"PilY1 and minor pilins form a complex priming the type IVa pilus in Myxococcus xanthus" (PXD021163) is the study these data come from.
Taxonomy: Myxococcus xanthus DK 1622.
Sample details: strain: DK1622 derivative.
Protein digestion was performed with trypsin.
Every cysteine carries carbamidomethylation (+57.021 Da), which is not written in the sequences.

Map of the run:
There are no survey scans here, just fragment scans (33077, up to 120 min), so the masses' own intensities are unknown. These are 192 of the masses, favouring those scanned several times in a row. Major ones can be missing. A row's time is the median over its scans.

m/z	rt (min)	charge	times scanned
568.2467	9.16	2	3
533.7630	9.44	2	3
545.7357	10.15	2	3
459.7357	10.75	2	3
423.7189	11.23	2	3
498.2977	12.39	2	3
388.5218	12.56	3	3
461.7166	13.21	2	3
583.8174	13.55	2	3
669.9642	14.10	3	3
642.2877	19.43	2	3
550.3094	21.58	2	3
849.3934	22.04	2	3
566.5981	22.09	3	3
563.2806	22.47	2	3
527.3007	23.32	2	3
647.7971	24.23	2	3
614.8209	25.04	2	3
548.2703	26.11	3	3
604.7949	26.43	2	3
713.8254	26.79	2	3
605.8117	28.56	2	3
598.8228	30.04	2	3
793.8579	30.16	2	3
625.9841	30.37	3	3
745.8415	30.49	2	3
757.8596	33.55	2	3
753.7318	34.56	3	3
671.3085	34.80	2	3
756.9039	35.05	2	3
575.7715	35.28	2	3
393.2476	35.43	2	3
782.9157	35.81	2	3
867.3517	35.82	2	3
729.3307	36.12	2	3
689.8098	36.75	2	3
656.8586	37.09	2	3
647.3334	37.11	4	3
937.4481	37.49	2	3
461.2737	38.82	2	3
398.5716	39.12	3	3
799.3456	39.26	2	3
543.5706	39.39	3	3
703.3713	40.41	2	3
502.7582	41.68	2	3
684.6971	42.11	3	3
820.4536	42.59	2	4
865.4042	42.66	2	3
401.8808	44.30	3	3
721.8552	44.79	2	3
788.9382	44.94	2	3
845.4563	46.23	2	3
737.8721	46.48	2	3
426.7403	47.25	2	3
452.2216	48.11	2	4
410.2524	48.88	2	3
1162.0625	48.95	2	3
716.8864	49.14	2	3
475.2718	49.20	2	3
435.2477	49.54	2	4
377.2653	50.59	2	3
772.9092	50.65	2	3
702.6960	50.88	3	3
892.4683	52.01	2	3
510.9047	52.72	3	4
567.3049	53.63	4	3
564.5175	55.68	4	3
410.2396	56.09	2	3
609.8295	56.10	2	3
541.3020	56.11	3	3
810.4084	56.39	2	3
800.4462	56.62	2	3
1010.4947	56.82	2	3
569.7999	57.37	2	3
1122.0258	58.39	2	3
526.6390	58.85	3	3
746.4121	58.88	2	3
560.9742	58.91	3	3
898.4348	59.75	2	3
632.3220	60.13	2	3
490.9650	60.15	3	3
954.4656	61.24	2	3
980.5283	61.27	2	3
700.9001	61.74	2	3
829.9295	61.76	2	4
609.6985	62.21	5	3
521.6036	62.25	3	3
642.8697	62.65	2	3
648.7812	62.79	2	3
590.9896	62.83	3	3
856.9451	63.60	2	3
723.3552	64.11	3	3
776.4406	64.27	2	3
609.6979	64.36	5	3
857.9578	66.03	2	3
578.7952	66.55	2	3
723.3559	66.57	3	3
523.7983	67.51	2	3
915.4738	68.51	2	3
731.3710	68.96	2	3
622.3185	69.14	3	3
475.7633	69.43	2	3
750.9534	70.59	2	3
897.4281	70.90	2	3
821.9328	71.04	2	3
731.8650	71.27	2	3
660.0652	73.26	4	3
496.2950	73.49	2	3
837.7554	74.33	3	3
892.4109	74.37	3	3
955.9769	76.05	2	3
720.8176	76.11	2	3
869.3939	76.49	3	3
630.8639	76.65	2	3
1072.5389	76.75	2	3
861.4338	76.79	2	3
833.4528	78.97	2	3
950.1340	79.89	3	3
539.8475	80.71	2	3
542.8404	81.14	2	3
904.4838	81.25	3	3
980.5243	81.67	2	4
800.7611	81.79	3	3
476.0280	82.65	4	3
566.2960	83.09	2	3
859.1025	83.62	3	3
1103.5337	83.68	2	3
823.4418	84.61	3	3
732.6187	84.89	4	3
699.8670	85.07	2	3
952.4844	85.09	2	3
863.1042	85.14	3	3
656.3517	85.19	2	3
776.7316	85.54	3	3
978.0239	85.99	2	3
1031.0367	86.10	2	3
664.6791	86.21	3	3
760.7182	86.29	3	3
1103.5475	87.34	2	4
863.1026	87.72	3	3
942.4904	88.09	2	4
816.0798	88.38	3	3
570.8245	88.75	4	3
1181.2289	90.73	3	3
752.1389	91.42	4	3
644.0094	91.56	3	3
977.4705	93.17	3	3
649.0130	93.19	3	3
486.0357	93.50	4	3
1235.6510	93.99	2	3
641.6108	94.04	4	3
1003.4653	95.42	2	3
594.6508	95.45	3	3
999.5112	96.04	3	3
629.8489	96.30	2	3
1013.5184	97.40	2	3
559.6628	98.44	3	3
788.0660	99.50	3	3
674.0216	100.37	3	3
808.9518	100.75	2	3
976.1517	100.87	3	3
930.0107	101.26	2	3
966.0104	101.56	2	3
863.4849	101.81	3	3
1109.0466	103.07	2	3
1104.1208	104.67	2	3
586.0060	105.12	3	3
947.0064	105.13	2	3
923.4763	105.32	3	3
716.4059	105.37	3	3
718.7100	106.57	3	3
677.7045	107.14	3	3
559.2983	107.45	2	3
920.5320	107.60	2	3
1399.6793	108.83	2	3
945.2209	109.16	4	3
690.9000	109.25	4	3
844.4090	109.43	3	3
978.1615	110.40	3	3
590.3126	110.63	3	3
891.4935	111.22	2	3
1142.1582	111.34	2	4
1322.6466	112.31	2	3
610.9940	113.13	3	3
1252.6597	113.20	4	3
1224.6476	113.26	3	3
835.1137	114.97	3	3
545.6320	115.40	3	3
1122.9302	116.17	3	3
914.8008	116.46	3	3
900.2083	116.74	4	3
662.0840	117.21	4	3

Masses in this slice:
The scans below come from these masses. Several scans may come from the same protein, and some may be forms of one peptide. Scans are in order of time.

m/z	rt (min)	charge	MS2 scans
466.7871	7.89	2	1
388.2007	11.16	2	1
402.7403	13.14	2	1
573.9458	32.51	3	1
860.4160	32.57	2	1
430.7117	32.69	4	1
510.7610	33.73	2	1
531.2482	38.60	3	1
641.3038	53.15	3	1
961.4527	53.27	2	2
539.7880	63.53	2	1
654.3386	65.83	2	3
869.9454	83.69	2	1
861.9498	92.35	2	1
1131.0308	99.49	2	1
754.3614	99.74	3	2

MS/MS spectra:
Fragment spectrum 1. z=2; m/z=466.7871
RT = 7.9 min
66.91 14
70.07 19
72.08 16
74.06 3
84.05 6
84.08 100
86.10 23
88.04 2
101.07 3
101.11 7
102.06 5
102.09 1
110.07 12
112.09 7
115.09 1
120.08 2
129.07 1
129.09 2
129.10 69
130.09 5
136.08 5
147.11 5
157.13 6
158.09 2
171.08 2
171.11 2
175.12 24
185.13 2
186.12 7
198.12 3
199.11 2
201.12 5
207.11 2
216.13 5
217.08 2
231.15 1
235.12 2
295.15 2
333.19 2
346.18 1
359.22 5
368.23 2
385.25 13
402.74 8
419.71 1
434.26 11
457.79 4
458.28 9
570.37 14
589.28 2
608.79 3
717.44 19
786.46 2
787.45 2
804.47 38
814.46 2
Suggested sequence: KSFGKPIR, probability 0.99
From: Cyclohexane-1-carbonyl-CoA dehydrogenase (MXAN_3797, Q1D5U4)
Identified fragments: 70.07 [imm. P]; 84.08 [imm. K-NH3]; 86.10 [imm. L/I]; 101.11 [a1+]; 112.09 [imm. R-NH3]; 120.08 [imm. F]; 158.09 [y1-NH3+]; 175.12 [y1+]; 198.12 [b2-H2O+]; 199.11 [b2-NH3+]; 216.13 [b2+]; 333.19 [FGK internal]; 359.22 [y6++]; 368.23 [y3-NH3+]; 385.25 [y3+]; 402.74 [y7++]; 457.79 [p-H2O++]; 458.28 [p-NH3++]; 570.37 [y5+]; 717.44 [y6+]; 786.46 [y7-H2O+]; 787.45 [y7-NH3+]; 804.47 [y7+]

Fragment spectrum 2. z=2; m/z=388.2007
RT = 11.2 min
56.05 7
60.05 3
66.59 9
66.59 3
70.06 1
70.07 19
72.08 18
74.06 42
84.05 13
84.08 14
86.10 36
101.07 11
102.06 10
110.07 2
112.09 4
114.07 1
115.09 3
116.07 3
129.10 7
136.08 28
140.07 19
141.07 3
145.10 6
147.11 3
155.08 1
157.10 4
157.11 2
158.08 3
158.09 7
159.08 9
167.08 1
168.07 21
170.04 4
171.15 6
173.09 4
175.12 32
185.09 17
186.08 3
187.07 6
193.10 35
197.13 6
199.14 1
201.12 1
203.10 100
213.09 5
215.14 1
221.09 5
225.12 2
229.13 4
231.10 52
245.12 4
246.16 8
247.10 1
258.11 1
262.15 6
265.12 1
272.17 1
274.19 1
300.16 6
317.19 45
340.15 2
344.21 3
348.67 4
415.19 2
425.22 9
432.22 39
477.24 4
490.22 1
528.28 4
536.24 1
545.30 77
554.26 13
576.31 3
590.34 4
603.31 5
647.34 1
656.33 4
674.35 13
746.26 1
Suggested sequence: TELDAAR, probability 0.50; alternatively TEIDAAR, probability 0.50
From: Cyclohexane-1-carbonyl-CoA dehydrogenase (MXAN_3797, Q1D5U4)
Identified fragments, taking the likeliest candidate: 74.06 [a1+]; 84.05 [imm. E-H2O]; 86.10 [imm. L/I]; 102.06 [imm. E]; 112.09 [imm. R-NH3]; 157.11 [y1-H2O+]; 158.09 [y1-NH3+]; 159.08 [DA-CO internal]; 175.12 [y1+]; 187.07 [DA internal]; 203.10 [a2+]; 213.09 [b2-H2O+]; 229.13 [y2-NH3+]; 231.10 [b2+]; 246.16 [y2+]; 258.11 [DAA internal]; 317.19 [y3+]; 415.19 [y4-NH3+]; 432.22 [y4+]; 528.28 [y5-NH3+]; 545.30 [y5+]; 656.33 [y6-H2O+]; 674.35 [y6+]

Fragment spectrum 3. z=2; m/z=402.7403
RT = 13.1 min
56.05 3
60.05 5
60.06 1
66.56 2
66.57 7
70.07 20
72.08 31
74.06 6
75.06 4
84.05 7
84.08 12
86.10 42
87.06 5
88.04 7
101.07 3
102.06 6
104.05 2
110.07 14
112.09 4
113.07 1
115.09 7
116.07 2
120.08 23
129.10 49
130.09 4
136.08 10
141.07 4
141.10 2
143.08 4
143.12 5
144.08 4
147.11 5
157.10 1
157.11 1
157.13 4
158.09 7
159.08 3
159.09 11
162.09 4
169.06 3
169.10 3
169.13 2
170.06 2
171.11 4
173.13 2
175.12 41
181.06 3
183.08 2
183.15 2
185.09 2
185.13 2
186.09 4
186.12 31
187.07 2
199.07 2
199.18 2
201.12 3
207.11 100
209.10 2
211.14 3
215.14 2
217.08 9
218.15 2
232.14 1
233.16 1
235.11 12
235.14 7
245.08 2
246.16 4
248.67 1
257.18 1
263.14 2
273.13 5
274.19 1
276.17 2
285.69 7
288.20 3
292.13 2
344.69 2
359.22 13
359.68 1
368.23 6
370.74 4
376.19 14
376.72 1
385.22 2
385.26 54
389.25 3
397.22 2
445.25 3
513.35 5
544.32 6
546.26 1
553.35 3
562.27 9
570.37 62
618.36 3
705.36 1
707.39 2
Against scan 1, the neutral mass is about 128.09 Da lighter. Recurring here: scan 1's y1+, y3+, y5+ and y6++.
Suggested sequence: SFGKPIR, probability 0.99
From: Cyclohexane-1-carbonyl-CoA dehydrogenase (MXAN_3797, Q1D5U4)
Identified fragments: 60.05 [a1+]; 70.07 [imm. P]; 84.08 [imm. K-NH3]; 86.10 [imm. L/I]; 112.09 [imm. R-NH3]; 120.08 [imm. F]; 157.11 [y1-H2O+]; 158.09 [y1-NH3+]; 175.12 [y1+]; 183.15 [PI-CO internal]; 186.12 [GK internal]; 207.11 [a2+]; 211.14 [PI internal]; 235.11 [b2+]; 248.67 [y4-NH3++]; 257.18 [y4++]; 285.69 [y5++]; 288.20 [y2+]; 292.13 [b3+]; 359.22 [y6++]; 368.23 [y3-NH3+]; 385.26 [y3+]; 513.35 [y4+]; 553.35 [y5-NH3+]; 570.37 [y5+]

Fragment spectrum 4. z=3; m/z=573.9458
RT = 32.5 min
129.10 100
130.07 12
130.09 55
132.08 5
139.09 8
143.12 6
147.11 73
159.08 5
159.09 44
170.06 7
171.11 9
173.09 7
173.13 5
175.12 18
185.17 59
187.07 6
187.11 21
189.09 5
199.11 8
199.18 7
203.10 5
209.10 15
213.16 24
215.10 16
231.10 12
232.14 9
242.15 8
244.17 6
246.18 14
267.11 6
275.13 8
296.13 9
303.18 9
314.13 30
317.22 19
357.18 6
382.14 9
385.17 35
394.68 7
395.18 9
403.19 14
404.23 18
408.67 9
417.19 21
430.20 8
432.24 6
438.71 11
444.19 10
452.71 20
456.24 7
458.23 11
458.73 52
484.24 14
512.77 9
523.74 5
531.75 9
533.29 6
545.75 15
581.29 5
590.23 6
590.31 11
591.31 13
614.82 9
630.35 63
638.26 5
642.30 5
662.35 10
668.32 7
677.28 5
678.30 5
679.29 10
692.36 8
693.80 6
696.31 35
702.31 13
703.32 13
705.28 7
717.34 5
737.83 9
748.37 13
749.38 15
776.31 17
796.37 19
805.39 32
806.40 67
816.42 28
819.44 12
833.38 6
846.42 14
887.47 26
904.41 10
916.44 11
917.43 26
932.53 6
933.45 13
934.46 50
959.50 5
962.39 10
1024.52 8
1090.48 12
Suggested sequence: KWDEHHAWPTDAVK, probability 0.99
From: Cyclohexane-1-carbonyl-CoA dehydrogenase (MXAN_3797, Q1D5U4)
Identified fragments: 129.10 [y1-H2O+]; 130.09 [y1-NH3+]; 147.11 [y1+]; 159.09 [imm. W]; 246.18 [y2+]; 296.13 [PTD-H2O internal]; 314.13 [PTD internal]; 317.22 [y3+]; 382.14 [DEH internal]; 385.17 [PTDA internal]; 395.18 [HAW internal]; 408.67 [b6-NH3++]; 417.19 [b6++]; 430.20 [b3+]; 432.24 [y4+]; 444.19 [b7-NH3++]; 452.71 [b7++]; 484.24 [PTDAV internal]; 512.77 [y9++]; 533.29 [y5+]; 545.75 [b8++]; 581.29 [y10++]; 630.35 [y6+]; 668.32 [a5+]; 678.30 [b5-H2O+]; 679.29 [b5-NH3+]; 693.80 [b11-NH3++]; 696.31 [b5+]; 702.31 [b11++]; 703.32 [y12++]; 737.83 [b12++]; 796.37 [y13++]; 816.42 [y7+]; 833.38 [b6+]; 887.47 [y8+]; 904.41 [b7+]; 1024.52 [y9+]; 1090.48 [b8+]

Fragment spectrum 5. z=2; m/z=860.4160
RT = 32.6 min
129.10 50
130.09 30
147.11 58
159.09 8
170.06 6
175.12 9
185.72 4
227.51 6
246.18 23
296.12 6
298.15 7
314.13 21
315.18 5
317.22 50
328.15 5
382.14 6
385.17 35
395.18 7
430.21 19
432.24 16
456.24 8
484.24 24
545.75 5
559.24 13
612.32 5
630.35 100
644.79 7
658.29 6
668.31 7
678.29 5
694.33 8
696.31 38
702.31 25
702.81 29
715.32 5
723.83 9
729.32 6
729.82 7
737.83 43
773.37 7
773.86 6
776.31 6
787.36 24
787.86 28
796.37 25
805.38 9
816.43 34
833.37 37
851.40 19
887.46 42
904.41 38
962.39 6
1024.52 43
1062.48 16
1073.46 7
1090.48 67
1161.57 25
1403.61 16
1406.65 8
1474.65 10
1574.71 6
Same neutral mass as scan 4, at another charge and at about the same time. Shared peaks include scan 4's y2+, y3+, y4+, y6+, y7+, y8+, y9+ and y13++.
Suggested sequence: KWDEHHAWPTDAVK, probability 0.99
From: Cyclohexane-1-carbonyl-CoA dehydrogenase (MXAN_3797, Q1D5U4)
Identified fragments: 129.10 [y1-H2O+]; 130.09 [y1-NH3+]; 147.11 [y1+]; 159.09 [imm. W]; 246.18 [y2+]; 296.12 [PTD-H2O internal]; 298.15 [b2-NH3+]; 314.13 [PTD internal]; 315.18 [b2+]; 317.22 [y3+]; 382.14 [DEH internal]; 385.17 [PTDA internal]; 395.18 [HAW internal]; 430.21 [b3+]; 432.24 [y4+]; 484.24 [PTDAV internal]; 545.75 [b8++]; 559.24 [b4+]; 612.32 [y6-H2O+]; 630.35 [y6+]; 644.79 [b10++]; 668.31 [a5+]; 678.29 [b5-H2O+]; 694.33 [y12-H2O++]; 696.31 [b5+]; 702.31 [b11++]; 702.81 [b11++ isotope]; 729.32 [b12-NH3++]; 729.82 [b12-NH3++ isotope]; 737.83 [b12++]; 787.36 [b13++]; 787.86 [y13-NH3++]; 796.37 [y13++]; 805.38 [a6+]; 816.43 [y7+]; 833.37 [b6+]; 851.40 [p-H2O++]; 887.46 [y8+]; 904.41 [b7+]; 1024.52 [y9+]; 1062.48 [a8+]; 1073.46 [b8-NH3+]; 1090.48 [b8+]; 1161.57 [y10+]; 1403.61 [b11+]; 1474.65 [b12+]; 1574.71 [y13-NH3+]

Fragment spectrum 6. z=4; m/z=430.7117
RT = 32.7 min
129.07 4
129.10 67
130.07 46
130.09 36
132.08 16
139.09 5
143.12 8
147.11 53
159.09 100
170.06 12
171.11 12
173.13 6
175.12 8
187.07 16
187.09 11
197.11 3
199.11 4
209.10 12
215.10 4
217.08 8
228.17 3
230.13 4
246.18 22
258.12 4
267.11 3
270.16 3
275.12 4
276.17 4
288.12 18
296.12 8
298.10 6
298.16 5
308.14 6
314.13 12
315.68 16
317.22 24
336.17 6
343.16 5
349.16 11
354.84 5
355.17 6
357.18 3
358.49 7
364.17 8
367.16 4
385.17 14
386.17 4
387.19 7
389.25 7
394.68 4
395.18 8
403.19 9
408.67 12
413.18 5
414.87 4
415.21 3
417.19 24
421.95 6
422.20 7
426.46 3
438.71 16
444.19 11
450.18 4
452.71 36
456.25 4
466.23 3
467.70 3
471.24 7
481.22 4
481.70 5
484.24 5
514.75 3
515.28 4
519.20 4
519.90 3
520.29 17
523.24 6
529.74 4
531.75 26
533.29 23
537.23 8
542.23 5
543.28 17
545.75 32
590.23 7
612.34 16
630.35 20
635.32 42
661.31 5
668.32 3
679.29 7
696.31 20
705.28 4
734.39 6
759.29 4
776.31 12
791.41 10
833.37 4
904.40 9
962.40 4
The same neutral mass as scan 5, at another charge and at about the same time. The peaks in common include that scan's b5+, b6+, b7+, b8++, y1+, y2+, y3+ and y6+.
Suggested sequence: KWDEHHAWPTDAVK, probability 0.99
From: Cyclohexane-1-carbonyl-CoA dehydrogenase (MXAN_3797, Q1D5U4)
Identified fragments: 129.10 [y1-H2O+]; 130.09 [y1-NH3+]; 143.12 [AV-CO internal]; 147.11 [y1+]; 159.09 [imm. W]; 171.11 [AV internal]; 187.07 [DA internal]; 199.11 [PT internal]; 209.10 [HA internal]; 217.08 [TD internal]; 228.17 [y2-H2O+]; 230.13 [AW-CO internal]; 246.18 [y2+]; 258.12 [AW internal]; 267.11 [EH internal]; 275.12 [HH internal]; 288.12 [TDA internal]; 296.12 [PTD-H2O internal]; 298.16 [b2-NH3+]; 314.13 [PTD internal]; 315.68 [y6++]; 317.22 [y3+]; 364.17 [b8+++]; 385.17 [PTDA internal]; 387.19 [TDAV internal]; 395.18 [HAW internal]; 408.67 [b6-NH3++]; 413.18 [b3-NH3+]; 417.19 [b6++]; 426.46 [p-NH3++++]; 444.19 [b7-NH3++]; 452.71 [b7++]; 484.24 [PTDAV internal]; 515.28 [y5-H2O+]; 519.20 [DEHH internal]; 533.29 [y5+]; 537.23 [b8-NH3++]; 542.23 [b4-NH3+]; 545.75 [b8++]; 612.34 [y6-H2O+]; 630.35 [y6+]; 668.32 [a5+]; 679.29 [b5-NH3+]; 696.31 [b5+]; 833.37 [b6+]; 904.40 [b7+]

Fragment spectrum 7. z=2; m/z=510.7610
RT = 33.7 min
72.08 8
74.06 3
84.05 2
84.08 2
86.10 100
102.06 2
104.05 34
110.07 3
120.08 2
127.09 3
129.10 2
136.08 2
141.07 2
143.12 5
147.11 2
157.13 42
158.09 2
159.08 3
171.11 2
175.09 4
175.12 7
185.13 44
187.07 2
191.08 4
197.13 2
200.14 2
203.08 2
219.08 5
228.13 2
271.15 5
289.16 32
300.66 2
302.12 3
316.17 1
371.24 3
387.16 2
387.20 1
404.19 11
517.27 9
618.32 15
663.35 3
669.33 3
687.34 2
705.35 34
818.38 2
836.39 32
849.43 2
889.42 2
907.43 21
Suggested sequence: IAMSTLDGGR, probability 0.99
From: Cyclohexane-1-carbonyl-CoA dehydrogenase (MXAN_3797, Q1D5U4)
Identified fragments: 74.06 [imm. T]; 86.10 [imm. L/I]; 104.05 [imm. M]; 157.13 [a2+]; 158.09 [y1-NH3+]; 175.09 [AM-CO internal]; 175.12 [y1+]; 185.13 [b2+]; 191.08 [MS-CO internal]; 203.08 [AM internal]; 219.08 [MS internal]; 289.16 [y3+]; 300.66 [y6-H2O++]; 316.17 [b3+]; 387.16 [y4-NH3+]; 404.19 [y4+]; 517.27 [y5+]; 618.32 [y6+]; 687.34 [y7-H2O+]; 705.35 [y7+]; 818.38 [y8-H2O+]; 836.39 [y8+]; 889.42 [y9-H2O+]; 907.43 [y9+]

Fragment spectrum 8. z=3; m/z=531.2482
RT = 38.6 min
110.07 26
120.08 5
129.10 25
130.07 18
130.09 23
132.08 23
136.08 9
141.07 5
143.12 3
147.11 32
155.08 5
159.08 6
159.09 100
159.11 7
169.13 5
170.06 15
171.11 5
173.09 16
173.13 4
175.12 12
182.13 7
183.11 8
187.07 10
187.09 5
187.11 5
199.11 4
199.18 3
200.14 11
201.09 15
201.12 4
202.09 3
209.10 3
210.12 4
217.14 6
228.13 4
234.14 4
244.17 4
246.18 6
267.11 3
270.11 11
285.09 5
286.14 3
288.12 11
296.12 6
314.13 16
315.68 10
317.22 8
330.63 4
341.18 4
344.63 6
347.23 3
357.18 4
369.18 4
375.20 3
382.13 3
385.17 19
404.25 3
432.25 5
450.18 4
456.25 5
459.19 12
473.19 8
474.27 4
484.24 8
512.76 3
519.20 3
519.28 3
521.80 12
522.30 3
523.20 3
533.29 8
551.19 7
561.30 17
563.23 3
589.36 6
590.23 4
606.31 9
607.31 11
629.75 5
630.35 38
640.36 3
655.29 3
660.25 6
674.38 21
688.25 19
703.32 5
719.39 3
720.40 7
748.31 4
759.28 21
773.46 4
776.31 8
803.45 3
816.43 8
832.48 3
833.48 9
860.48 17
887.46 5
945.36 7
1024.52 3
Relative to scan 4, the neutral mass is about 128.09 Da lighter. Recurring here: scan 4's y4+, y5+, y6+, y7+, y8+, y9+, y9++ and y12++. Shifted by that mass: scan 4's b7+ to 776.31 (b6+ here).
Suggested sequence: WDEHHAWPTDAVK, probability 0.99
From: Cyclohexane-1-carbonyl-CoA dehydrogenase (MXAN_3797, Q1D5U4)
Identified fragments: 110.07 [imm. H]; 129.10 [y1-H2O+]; 130.09 [y1-NH3+]; 147.11 [y1+]; 159.09 [imm. W]; 159.11 [y3++]; 246.18 [y2+]; 286.14 [DAV internal]; 296.12 [PTD-H2O internal]; 314.13 [PTD internal]; 315.68 [y6++]; 317.22 [y3+]; 382.13 [DEH internal]; 385.17 [PTDA internal]; 432.25 [y4+]; 484.24 [PTDAV internal]; 512.76 [y9++]; 519.20 [DEHH internal]; 533.29 [y5+]; 630.35 [y6+]; 703.32 [y12++]; 776.31 [b6+]; 816.43 [y7+]; 887.46 [y8+]; 1024.52 [y9+]
Probably co-isolated: AESVLSVAER (2+, m/z 530.79): 175.12 [y1+]; 201.09 [b2+]; 288.12 [b3+]; 375.20 [y3+]; 474.27 [y4+]; 561.30 [y5+]; 674.38 [y6+]; 773.46 [y7+]; 860.48 [y8+]

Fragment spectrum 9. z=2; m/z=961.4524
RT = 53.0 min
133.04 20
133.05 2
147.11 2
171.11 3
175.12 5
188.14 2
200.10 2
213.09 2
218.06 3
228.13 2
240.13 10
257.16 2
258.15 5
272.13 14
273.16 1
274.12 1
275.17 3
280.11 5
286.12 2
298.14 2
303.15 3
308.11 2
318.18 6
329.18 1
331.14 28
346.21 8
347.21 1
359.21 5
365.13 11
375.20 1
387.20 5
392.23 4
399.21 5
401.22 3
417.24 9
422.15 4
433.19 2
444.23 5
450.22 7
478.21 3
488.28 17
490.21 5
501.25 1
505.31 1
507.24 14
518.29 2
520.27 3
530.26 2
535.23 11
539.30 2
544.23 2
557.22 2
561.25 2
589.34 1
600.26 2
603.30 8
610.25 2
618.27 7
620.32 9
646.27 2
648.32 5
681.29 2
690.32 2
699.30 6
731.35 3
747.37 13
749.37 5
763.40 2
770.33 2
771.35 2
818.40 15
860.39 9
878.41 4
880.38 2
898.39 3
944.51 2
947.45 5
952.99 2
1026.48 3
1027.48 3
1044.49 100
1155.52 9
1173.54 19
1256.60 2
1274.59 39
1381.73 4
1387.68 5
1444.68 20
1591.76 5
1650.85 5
Suggested sequence: LGCFGLTEPEAGSDAAAQK, probability 0.99
From: Cyclohexane-1-carbonyl-CoA dehydrogenase (MXAN_3797, Q1D5U4)
Identified fragments: 133.04 [imm. C(cam)]; 147.11 [y1+]; 171.11 [b2+]; 200.10 [AQ internal]; 218.06 [GC internal]; 257.16 [y2-H2O+]; 258.15 [y2-NH3+]; 275.17 [y2+]; 280.11 [CF-CO internal]; 298.14 [PEA internal]; 303.15 [a3+]; 308.11 [CF internal]; 318.18 [FGL internal]; 329.18 [y3-NH3+]; 331.14 [b3+]; 346.21 [y3+]; 365.13 [GCF internal]; 417.24 [y4+]; 422.15 [GCFG internal]; 450.22 [a4+]; 478.21 [b4+]; 488.28 [y5+]; 507.24 [a5+]; 535.23 [b5+]; 557.22 [PEAGSD internal]; 603.30 [y6+]; 620.32 [a6+]; 648.32 [b6+]; 731.35 [b7-H2O+]; 747.37 [y8+]; 749.37 [b7+]; 818.40 [y9+]; 860.39 [b8-H2O+]; 878.41 [b8+]; 947.45 [y10+]; 1026.48 [y11-H2O+]; 1027.48 [y11-NH3+]; 1044.49 [y11+]; 1155.52 [y12-H2O+]; 1173.54 [y12+]; 1274.59 [y13+]; 1387.68 [y14+]; 1444.68 [y15+]; 1591.76 [y16+]

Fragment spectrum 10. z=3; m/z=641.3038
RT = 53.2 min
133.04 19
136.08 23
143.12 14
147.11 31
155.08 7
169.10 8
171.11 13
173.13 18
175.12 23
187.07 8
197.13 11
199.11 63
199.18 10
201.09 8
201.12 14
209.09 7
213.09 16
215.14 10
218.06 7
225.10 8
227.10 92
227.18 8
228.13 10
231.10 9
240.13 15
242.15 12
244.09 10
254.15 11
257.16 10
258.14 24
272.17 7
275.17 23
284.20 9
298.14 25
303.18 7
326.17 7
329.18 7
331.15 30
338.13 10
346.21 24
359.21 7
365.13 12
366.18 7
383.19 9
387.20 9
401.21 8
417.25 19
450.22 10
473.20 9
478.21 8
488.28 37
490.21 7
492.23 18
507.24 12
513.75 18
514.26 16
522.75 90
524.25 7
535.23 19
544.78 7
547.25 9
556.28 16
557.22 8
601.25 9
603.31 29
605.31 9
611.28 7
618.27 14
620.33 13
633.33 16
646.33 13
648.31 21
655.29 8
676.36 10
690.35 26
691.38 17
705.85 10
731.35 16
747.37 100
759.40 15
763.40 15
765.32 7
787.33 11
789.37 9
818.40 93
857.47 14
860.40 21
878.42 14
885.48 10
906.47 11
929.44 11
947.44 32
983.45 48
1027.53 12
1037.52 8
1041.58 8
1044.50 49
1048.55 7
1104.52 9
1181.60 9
The same neutral mass as scan 9, at another charge and at about the same time. Shared peaks include that scan's y3+, y4+, y5+, y6+, y8+, y9+, y10+ and y11+.
Suggested sequence: LGCFGLTEPEAGSDAAAQK, probability 0.99
From: Cyclohexane-1-carbonyl-CoA dehydrogenase (MXAN_3797, Q1D5U4)
Identified fragments: 133.04 [imm. C(cam)]; 143.12 [a2+]; 147.11 [y1+]; 171.11 [b2+]; 187.07 [DA internal]; 197.13 [LT-H2O internal]; 199.11 [EP-CO internal]; 201.09 [EA internal]; 209.09 [EP-H2O internal]; 213.09 [TE-H2O internal]; 215.14 [LT internal]; 218.06 [GC internal]; 227.10 [EP internal]; 231.10 [TE internal]; 257.16 [y2-H2O+]; 258.14 [y2-NH3+]; 275.17 [y2+]; 298.14 [PEA internal]; 329.18 [y3-NH3+]; 331.15 [b3+]; 346.21 [y3+]; 365.13 [GCF internal]; 417.25 [y4+]; 450.22 [a4+]; 478.21 [b4+]; 488.28 [y5+]; 507.24 [a5+]; 513.75 [y11-H2O++]; 522.75 [y11++]; 535.23 [b5+]; 557.22 [PEAGSD internal]; 603.31 [y6+]; 620.33 [a6+]; 648.31 [b6+]; 690.35 [y7+]; 731.35 [b7-H2O+]; 747.37 [y8+]; 818.40 [y9+]; 860.40 [b8-H2O+]; 878.42 [b8+]; 929.44 [y10-H2O+]; 947.44 [y10+]; 1044.50 [y11+]; 1104.52 [b10+]

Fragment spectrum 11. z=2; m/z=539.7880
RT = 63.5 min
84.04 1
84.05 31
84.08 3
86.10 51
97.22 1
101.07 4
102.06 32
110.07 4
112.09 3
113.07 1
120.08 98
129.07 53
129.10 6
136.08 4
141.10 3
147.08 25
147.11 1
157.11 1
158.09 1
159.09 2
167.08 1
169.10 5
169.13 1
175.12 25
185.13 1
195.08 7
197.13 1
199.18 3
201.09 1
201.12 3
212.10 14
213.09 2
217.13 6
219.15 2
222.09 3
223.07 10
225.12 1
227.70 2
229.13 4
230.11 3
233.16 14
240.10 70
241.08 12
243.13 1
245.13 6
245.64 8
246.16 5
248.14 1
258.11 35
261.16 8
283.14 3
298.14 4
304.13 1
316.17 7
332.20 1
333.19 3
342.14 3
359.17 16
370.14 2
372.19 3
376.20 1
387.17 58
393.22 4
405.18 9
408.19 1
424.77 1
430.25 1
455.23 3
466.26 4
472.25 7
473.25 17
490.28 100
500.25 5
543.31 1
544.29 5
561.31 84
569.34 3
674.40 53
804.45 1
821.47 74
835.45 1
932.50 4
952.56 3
Suggested sequence: EQFLAPFAR, probability 0.99
From: Cyclohexane-1-carbonyl-CoA dehydrogenase (MXAN_3797, Q1D5U4)
Identified fragments: 84.05 [imm. E-H2O]; 86.10 [imm. L/I]; 101.07 [imm. Q]; 102.06 [a1+]; 112.09 [imm. R-NH3]; 120.08 [imm. F]; 141.10 [AP-CO internal]; 157.11 [y1-H2O+]; 158.09 [y1-NH3+]; 169.10 [AP internal]; 175.12 [y1+]; 185.13 [LA internal]; 217.13 [PF-CO internal]; 229.13 [y2-NH3+]; 230.11 [a2+]; 233.16 [FL-CO internal]; 240.10 [b2-H2O+]; 241.08 [b2-NH3+]; 245.13 [PF internal]; 245.64 [y4++]; 246.16 [y2+]; 258.11 [b2+]; 261.16 [FL internal]; 316.17 [APF internal]; 332.20 [FLA internal]; 376.20 [y3-NH3+]; 387.17 [b3-H2O+]; 393.22 [y3+]; 405.18 [b3+]; 473.25 [y4-NH3+]; 490.28 [y4+]; 500.25 [b4-H2O+]; 544.29 [y5-NH3+]; 561.31 [y5+]; 674.40 [y6+]; 821.47 [y7+]; 932.50 [y8-NH3+]

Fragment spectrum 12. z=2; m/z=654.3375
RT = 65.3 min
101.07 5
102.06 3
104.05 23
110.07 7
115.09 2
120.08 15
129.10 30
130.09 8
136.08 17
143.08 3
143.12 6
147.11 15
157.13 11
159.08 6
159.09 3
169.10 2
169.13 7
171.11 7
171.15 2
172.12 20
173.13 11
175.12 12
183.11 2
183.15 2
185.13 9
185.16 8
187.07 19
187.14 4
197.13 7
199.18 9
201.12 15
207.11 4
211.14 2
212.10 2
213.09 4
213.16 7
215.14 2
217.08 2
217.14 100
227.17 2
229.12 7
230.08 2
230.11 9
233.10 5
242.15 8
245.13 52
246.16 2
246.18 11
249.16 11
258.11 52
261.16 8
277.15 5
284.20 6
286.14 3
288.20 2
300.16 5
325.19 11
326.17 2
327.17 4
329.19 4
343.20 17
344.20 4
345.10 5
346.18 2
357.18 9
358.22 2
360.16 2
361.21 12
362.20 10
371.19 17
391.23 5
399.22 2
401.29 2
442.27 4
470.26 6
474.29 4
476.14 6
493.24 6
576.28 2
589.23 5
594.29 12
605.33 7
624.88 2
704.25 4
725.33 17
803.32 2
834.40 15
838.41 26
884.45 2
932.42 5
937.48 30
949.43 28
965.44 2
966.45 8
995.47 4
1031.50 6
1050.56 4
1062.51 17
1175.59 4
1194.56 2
Suggested sequence: ADAIVLMTMTNK, probability 0.99
From: Cyclohexane-1-carbonyl-CoA dehydrogenase (MXAN_3797, Q1D5U4)
Identified fragments: 104.05 [imm. M]; 129.10 [y1-H2O+]; 130.09 [y1-NH3+]; 147.11 [y1+]; 159.08 [a2+]; 187.07 [b2+]; 230.11 [a3+]; 258.11 [b3+]; 261.16 [y2+]; 284.20 [AIV internal]; 300.16 [DAI internal]; 343.20 [a4+]; 344.20 [y3-H2O+]; 346.18 [LMT internal]; 362.20 [y3+]; 371.19 [b4+]; 399.22 [DAIV internal]; 442.27 [a5+]; 470.26 [b5+]; 493.24 [y4+]; 576.28 [y5-H2O+]; 594.29 [y5+]; 725.33 [y6+]; 838.41 [y7+]; 937.48 [y8+]; 1050.56 [y9+]

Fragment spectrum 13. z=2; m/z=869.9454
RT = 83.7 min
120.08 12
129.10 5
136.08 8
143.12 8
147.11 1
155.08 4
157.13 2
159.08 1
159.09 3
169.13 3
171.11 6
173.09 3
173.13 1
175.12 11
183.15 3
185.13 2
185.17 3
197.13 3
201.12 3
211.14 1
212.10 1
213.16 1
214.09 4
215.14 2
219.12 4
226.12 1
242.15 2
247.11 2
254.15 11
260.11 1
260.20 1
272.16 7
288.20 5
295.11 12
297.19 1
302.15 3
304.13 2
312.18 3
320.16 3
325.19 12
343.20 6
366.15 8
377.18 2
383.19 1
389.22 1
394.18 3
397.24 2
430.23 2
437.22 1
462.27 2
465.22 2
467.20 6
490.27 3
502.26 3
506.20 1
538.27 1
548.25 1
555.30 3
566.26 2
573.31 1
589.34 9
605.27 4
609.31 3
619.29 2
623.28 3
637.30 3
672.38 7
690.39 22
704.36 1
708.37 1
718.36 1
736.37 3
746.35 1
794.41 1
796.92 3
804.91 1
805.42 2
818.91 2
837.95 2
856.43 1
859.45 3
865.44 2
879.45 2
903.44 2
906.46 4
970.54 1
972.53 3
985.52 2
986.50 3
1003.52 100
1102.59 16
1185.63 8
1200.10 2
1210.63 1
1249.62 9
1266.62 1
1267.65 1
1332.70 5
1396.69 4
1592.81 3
Suggested sequence: GITAFM(ox)VPTDTPGFIR, probability 0.99
From: Cyclohexane-1-carbonyl-CoA dehydrogenase (MXAN_3797, Q1D5U4)
Identified fragments: 120.08 [imm. F]; 143.12 [a2+]; 155.08 [PG internal]; 169.13 [VP-CO internal]; 171.11 [b2+]; 173.09 [TA internal]; 175.12 [y1+]; 197.13 [VP internal]; 215.14 [IT internal]; 219.12 [M(ox)V-CO internal]; 247.11 [M(ox)V internal]; 254.15 [b3-H2O+]; 272.16 [b3+]; 288.20 [y2+]; 295.11 [FM(ox) internal]; 302.15 [PGF internal]; 320.16 [TAF internal]; 325.19 [b4-H2O+]; 343.20 [b4+]; 366.15 [AFM(ox) internal]; 394.18 [FM(ox)V internal]; 462.27 [a5+]; 465.22 [AFM(ox)V internal]; 467.20 [TAFM(ox) internal]; 490.27 [b5+]; 502.26 [y9++]; 589.34 [y5+]; 609.31 [a6+]; 619.29 [b6-H2O+]; 637.30 [b6+]; 672.38 [b7-CH4SO+]; 690.39 [y6+]; 708.37 [a7+]; 718.36 [b7-H2O+]; 736.37 [b7+]; 805.42 [y7+]; 906.46 [y8+]; 985.52 [y9-H2O+]; 1003.52 [y9+]; 1102.59 [y10+]; 1249.62 [y11+]; 1332.70 [y12-CH4SO+]; 1396.69 [y12+]

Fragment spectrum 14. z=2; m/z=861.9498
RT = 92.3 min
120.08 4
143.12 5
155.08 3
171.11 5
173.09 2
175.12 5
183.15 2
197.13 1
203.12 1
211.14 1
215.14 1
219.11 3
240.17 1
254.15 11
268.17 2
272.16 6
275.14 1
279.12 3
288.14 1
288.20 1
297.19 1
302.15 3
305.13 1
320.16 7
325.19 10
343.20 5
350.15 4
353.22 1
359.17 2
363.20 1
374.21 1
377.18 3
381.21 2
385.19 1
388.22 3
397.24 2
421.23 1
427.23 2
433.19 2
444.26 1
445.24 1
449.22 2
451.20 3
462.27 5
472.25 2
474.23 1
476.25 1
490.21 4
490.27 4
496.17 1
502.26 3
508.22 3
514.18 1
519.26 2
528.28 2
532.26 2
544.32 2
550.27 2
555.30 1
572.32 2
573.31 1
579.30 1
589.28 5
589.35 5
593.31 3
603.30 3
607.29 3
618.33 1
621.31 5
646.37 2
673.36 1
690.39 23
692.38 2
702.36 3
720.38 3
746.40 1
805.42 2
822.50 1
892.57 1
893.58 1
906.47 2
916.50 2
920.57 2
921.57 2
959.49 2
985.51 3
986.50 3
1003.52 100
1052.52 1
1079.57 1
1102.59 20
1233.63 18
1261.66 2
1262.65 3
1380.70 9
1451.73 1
Relative to scan 13, the neutral mass is about 15.99 Da lighter. The peaks in common include that scan's y2+, y5+, y6+, y7+, y8+, y9+, y9++ and y10+. Moved by the same mass: scan 13's b6+ to 621.31, b7+ to 720.38, y11+ to 1233.63, y12+ to 1380.70.
Suggested sequence: GITAFMVPTDTPGFIR, probability 0.99
From: Cyclohexane-1-carbonyl-CoA dehydrogenase (MXAN_3797, Q1D5U4)
Identified fragments: 120.08 [imm. F]; 143.12 [a2+]; 155.08 [PG internal]; 171.11 [b2+]; 173.09 [TA internal]; 175.12 [y1+]; 197.13 [VP internal]; 215.14 [IT internal]; 219.11 [AF internal]; 254.15 [b3-H2O+]; 272.16 [b3+]; 279.12 [FM internal]; 288.20 [y2+]; 302.15 [PGF internal]; 320.16 [TAF internal]; 325.19 [b4-H2O+]; 343.20 [b4+]; 350.15 [AFM internal]; 449.22 [AFMV internal]; 451.20 [TAFM internal]; 462.27 [a5+]; 472.25 [b5-H2O+]; 490.27 [b5+]; 502.26 [y9++]; 572.32 [y5-NH3+]; 589.35 [y5+]; 593.31 [a6+]; 603.30 [b6-H2O+]; 621.31 [b6+]; 673.36 [y6-NH3+]; 690.39 [y6+]; 692.38 [a7+]; 702.36 [b7-H2O+]; 720.38 [b7+]; 805.42 [y7+]; 906.47 [y8+]; 985.51 [y9-H2O+]; 986.50 [y9-NH3+]; 1003.52 [y9+]; 1102.59 [y10+]; 1233.63 [y11+]; 1380.70 [y12+]; 1451.73 [y13+]

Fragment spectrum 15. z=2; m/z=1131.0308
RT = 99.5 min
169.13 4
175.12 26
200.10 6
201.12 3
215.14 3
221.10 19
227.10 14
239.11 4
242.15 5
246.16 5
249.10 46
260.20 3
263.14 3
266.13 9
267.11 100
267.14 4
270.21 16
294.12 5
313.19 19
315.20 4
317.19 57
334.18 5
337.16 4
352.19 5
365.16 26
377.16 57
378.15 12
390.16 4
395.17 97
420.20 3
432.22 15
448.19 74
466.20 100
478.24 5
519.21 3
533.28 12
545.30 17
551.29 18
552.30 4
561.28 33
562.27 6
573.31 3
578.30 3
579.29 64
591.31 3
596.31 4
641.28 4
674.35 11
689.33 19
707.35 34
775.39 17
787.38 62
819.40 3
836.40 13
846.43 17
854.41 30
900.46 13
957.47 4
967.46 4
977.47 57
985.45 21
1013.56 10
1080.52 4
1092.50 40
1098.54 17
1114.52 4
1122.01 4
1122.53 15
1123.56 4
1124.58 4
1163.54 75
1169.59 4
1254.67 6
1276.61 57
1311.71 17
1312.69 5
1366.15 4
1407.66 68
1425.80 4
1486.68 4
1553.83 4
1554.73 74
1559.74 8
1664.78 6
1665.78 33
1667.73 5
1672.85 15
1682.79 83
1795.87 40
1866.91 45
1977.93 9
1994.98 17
Suggested sequence: EHQAIQFMIADMATEIDAAR, probability 0.90
From: Cyclohexane-1-carbonyl-CoA dehydrogenase (MXAN_3797, Q1D5U4)
Identified fragments: 175.12 [y1+]; 200.10 [QA internal]; 239.11 [a2+]; 242.15 [IQ internal]; 246.16 [y2+]; 249.10 [b2-H2O+]; 266.13 [HQ internal]; 267.11 [b2+]; 313.19 [QAI internal]; 317.19 [y3+]; 337.16 [HQA internal]; 377.16 [b3-H2O+]; 378.15 [b3-NH3+]; 395.17 [b3+]; 432.22 [y4+]; 448.19 [b4-H2O+]; 466.20 [b4+]; 545.30 [y5+]; 551.29 [a5+]; 561.28 [b5-H2O+]; 579.29 [b5+]; 674.35 [y6+]; 689.33 [b6-H2O+]; 707.35 [b6+]; 775.39 [y7+]; 836.40 [b7-H2O+]; 846.43 [y8+]; 854.41 [b7+]; 967.46 [b8-H2O+]; 977.47 [y9+]; 985.45 [b8+]; 1080.52 [b9-H2O+]; 1092.50 [y10+]; 1098.54 [b9+]; 1122.53 [p-NH3++]; 1163.54 [y11+]; 1169.59 [b10+]; 1276.61 [y12+]; 1407.66 [y13+]; 1486.68 [b13+]; 1554.73 [y14+]; 1664.78 [y15-H2O+]; 1665.78 [y15-NH3+]; 1682.79 [y15+]; 1795.87 [y16+]; 1866.91 [y17+]; 1977.93 [y18-NH3+]; 1994.98 [y18+]

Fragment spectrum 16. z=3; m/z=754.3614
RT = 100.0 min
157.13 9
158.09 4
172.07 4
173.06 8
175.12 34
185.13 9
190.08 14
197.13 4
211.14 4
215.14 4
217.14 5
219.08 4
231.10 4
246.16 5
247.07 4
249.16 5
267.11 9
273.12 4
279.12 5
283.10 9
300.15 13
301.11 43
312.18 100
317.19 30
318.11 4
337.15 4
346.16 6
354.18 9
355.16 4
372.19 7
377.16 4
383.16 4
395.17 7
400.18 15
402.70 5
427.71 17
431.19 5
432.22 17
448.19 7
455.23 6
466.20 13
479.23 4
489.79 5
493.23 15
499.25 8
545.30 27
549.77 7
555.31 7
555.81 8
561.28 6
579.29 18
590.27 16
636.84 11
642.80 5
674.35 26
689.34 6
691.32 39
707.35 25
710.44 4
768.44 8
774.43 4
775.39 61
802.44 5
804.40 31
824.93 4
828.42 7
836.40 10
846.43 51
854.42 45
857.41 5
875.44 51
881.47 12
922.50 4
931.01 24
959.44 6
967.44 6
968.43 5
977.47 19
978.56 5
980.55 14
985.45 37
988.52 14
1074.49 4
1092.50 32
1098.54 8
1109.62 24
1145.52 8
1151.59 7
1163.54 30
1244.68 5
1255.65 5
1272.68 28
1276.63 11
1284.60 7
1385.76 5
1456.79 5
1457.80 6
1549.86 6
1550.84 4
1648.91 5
Same neutral mass as scan 15, at another charge. Recurring here: scan 15's y5+, y6+, y7+, y8+, y9+, y10+, y11+ and y12+.
Suggested sequence: EHQAIQFMIADMATEIDAAR, probability 0.99
From: Cyclohexane-1-carbonyl-CoA dehydrogenase (MXAN_3797, Q1D5U4)
Identified fragments: 157.13 [AI-CO internal]; 158.09 [y1-NH3+]; 175.12 [y1+]; 185.13 [AI internal]; 219.08 [DM-CO internal]; 231.10 [TE internal]; 246.16 [y2+]; 247.07 [DM internal]; 267.11 [b2+]; 279.12 [FM internal]; 300.15 [IAD internal]; 317.19 [y3+]; 318.11 [ADM internal]; 354.18 [b6++]; 377.16 [b3-H2O+]; 395.17 [b3+]; 427.71 [b7++]; 431.19 [MIAD internal]; 432.22 [y4+]; 448.19 [b4-H2O+]; 466.20 [b4+]; 493.23 [b8++]; 545.30 [y5+]; 549.77 [b9++]; 561.28 [b5-H2O+]; 579.29 [b5+]; 642.80 [b11++]; 674.35 [y6+]; 689.34 [b6-H2O+]; 707.35 [b6+]; 775.39 [y7+]; 828.42 [y8-H2O+]; 836.40 [b7-H2O+]; 846.43 [y8+]; 854.42 [b7+]; 967.44 [b8-H2O+]; 968.43 [b8-NH3+]; 977.47 [y9+]; 985.45 [b8+]; 1074.49 [y10-H2O+]; 1092.50 [y10+]; 1098.54 [b9+]; 1145.52 [y11-H2O+]; 1163.54 [y11+]; 1276.63 [y12+]; 1284.60 [b11+]
Probably co-isolated: DGQVVIRPIMYIALTYDHR (3+, m/z 754.07): 173.06 [b2+]; 301.11 [b3+]; 312.18 [y2+]; 400.18 [b4+]; 499.25 [b5+]; 590.27 [y4+]; 691.32 [y5+]; 768.44 [b7+]; 804.40 [y6+]; 875.44 [y7+]; 988.52 [y8+]; 1109.62 [b10+]; 1151.59 [y9+]; 1272.68 [b11+]; 1385.76 [b12+]; 1456.79 [b13+]

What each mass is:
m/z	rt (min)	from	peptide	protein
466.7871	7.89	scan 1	KSFGKPIR	Cyclohexane-1-carbonyl-CoA dehydrogenase (Q1D5U4)
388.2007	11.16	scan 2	TELDAAR (I or L uncertain)	Cyclohexane-1-carbonyl-CoA dehydrogenase (Q1D5U4)
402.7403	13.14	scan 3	SFGKPIR	Cyclohexane-1-carbonyl-CoA dehydrogenase (Q1D5U4)
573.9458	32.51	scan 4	KWDEHHAWPTDAVK	Cyclohexane-1-carbonyl-CoA dehydrogenase (Q1D5U4)
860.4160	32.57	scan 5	KWDEHHAWPTDAVK	Cyclohexane-1-carbonyl-CoA dehydrogenase (Q1D5U4)
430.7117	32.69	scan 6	KWDEHHAWPTDAVK	Cyclohexane-1-carbonyl-CoA dehydrogenase (Q1D5U4)
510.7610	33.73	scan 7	IAMSTLDGGR	Cyclohexane-1-carbonyl-CoA dehydrogenase (Q1D5U4)
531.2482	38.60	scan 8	WDEHHAWPTDAVK	Cyclohexane-1-carbonyl-CoA dehydrogenase (Q1D5U4)
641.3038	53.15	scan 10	LGCFGLTEPEAGSDAAAQK	Cyclohexane-1-carbonyl-CoA dehydrogenase (Q1D5U4)
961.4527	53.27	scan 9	LGCFGLTEPEAGSDAAAQK	Cyclohexane-1-carbonyl-CoA dehydrogenase (Q1D5U4)
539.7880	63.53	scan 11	EQFLAPFAR	Cyclohexane-1-carbonyl-CoA dehydrogenase (Q1D5U4)
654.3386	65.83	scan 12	ADAIVLMTMTNK	Cyclohexane-1-carbonyl-CoA dehydrogenase (Q1D5U4)
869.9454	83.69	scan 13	GITAFM(ox)VPTDTPGFIR	Cyclohexane-1-carbonyl-CoA dehydrogenase (Q1D5U4)
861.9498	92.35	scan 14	GITAFMVPTDTPGFIR	Cyclohexane-1-carbonyl-CoA dehydrogenase (Q1D5U4)
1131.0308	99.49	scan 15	EHQAIQFMIADMATEIDAAR	Cyclohexane-1-carbonyl-CoA dehydrogenase (Q1D5U4)
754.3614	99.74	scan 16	EHQAIQFMIADMATEIDAAR	Cyclohexane-1-carbonyl-CoA dehydrogenase (Q1D5U4)

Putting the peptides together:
- Scans 1, 2, 3, 4, 5, 6, 7, 8, 9, 10, 11, 12, 13, 14, 15 and 16: 11 peptides of Cyclohexane-1-carbonyl-CoA dehydrogenase (MXAN_3797, Q1D5U4). These scans cover residues 30-43, 108-116, 120-138, 163-174, 180-195, 234-243 and 269-296 of its 380 residues.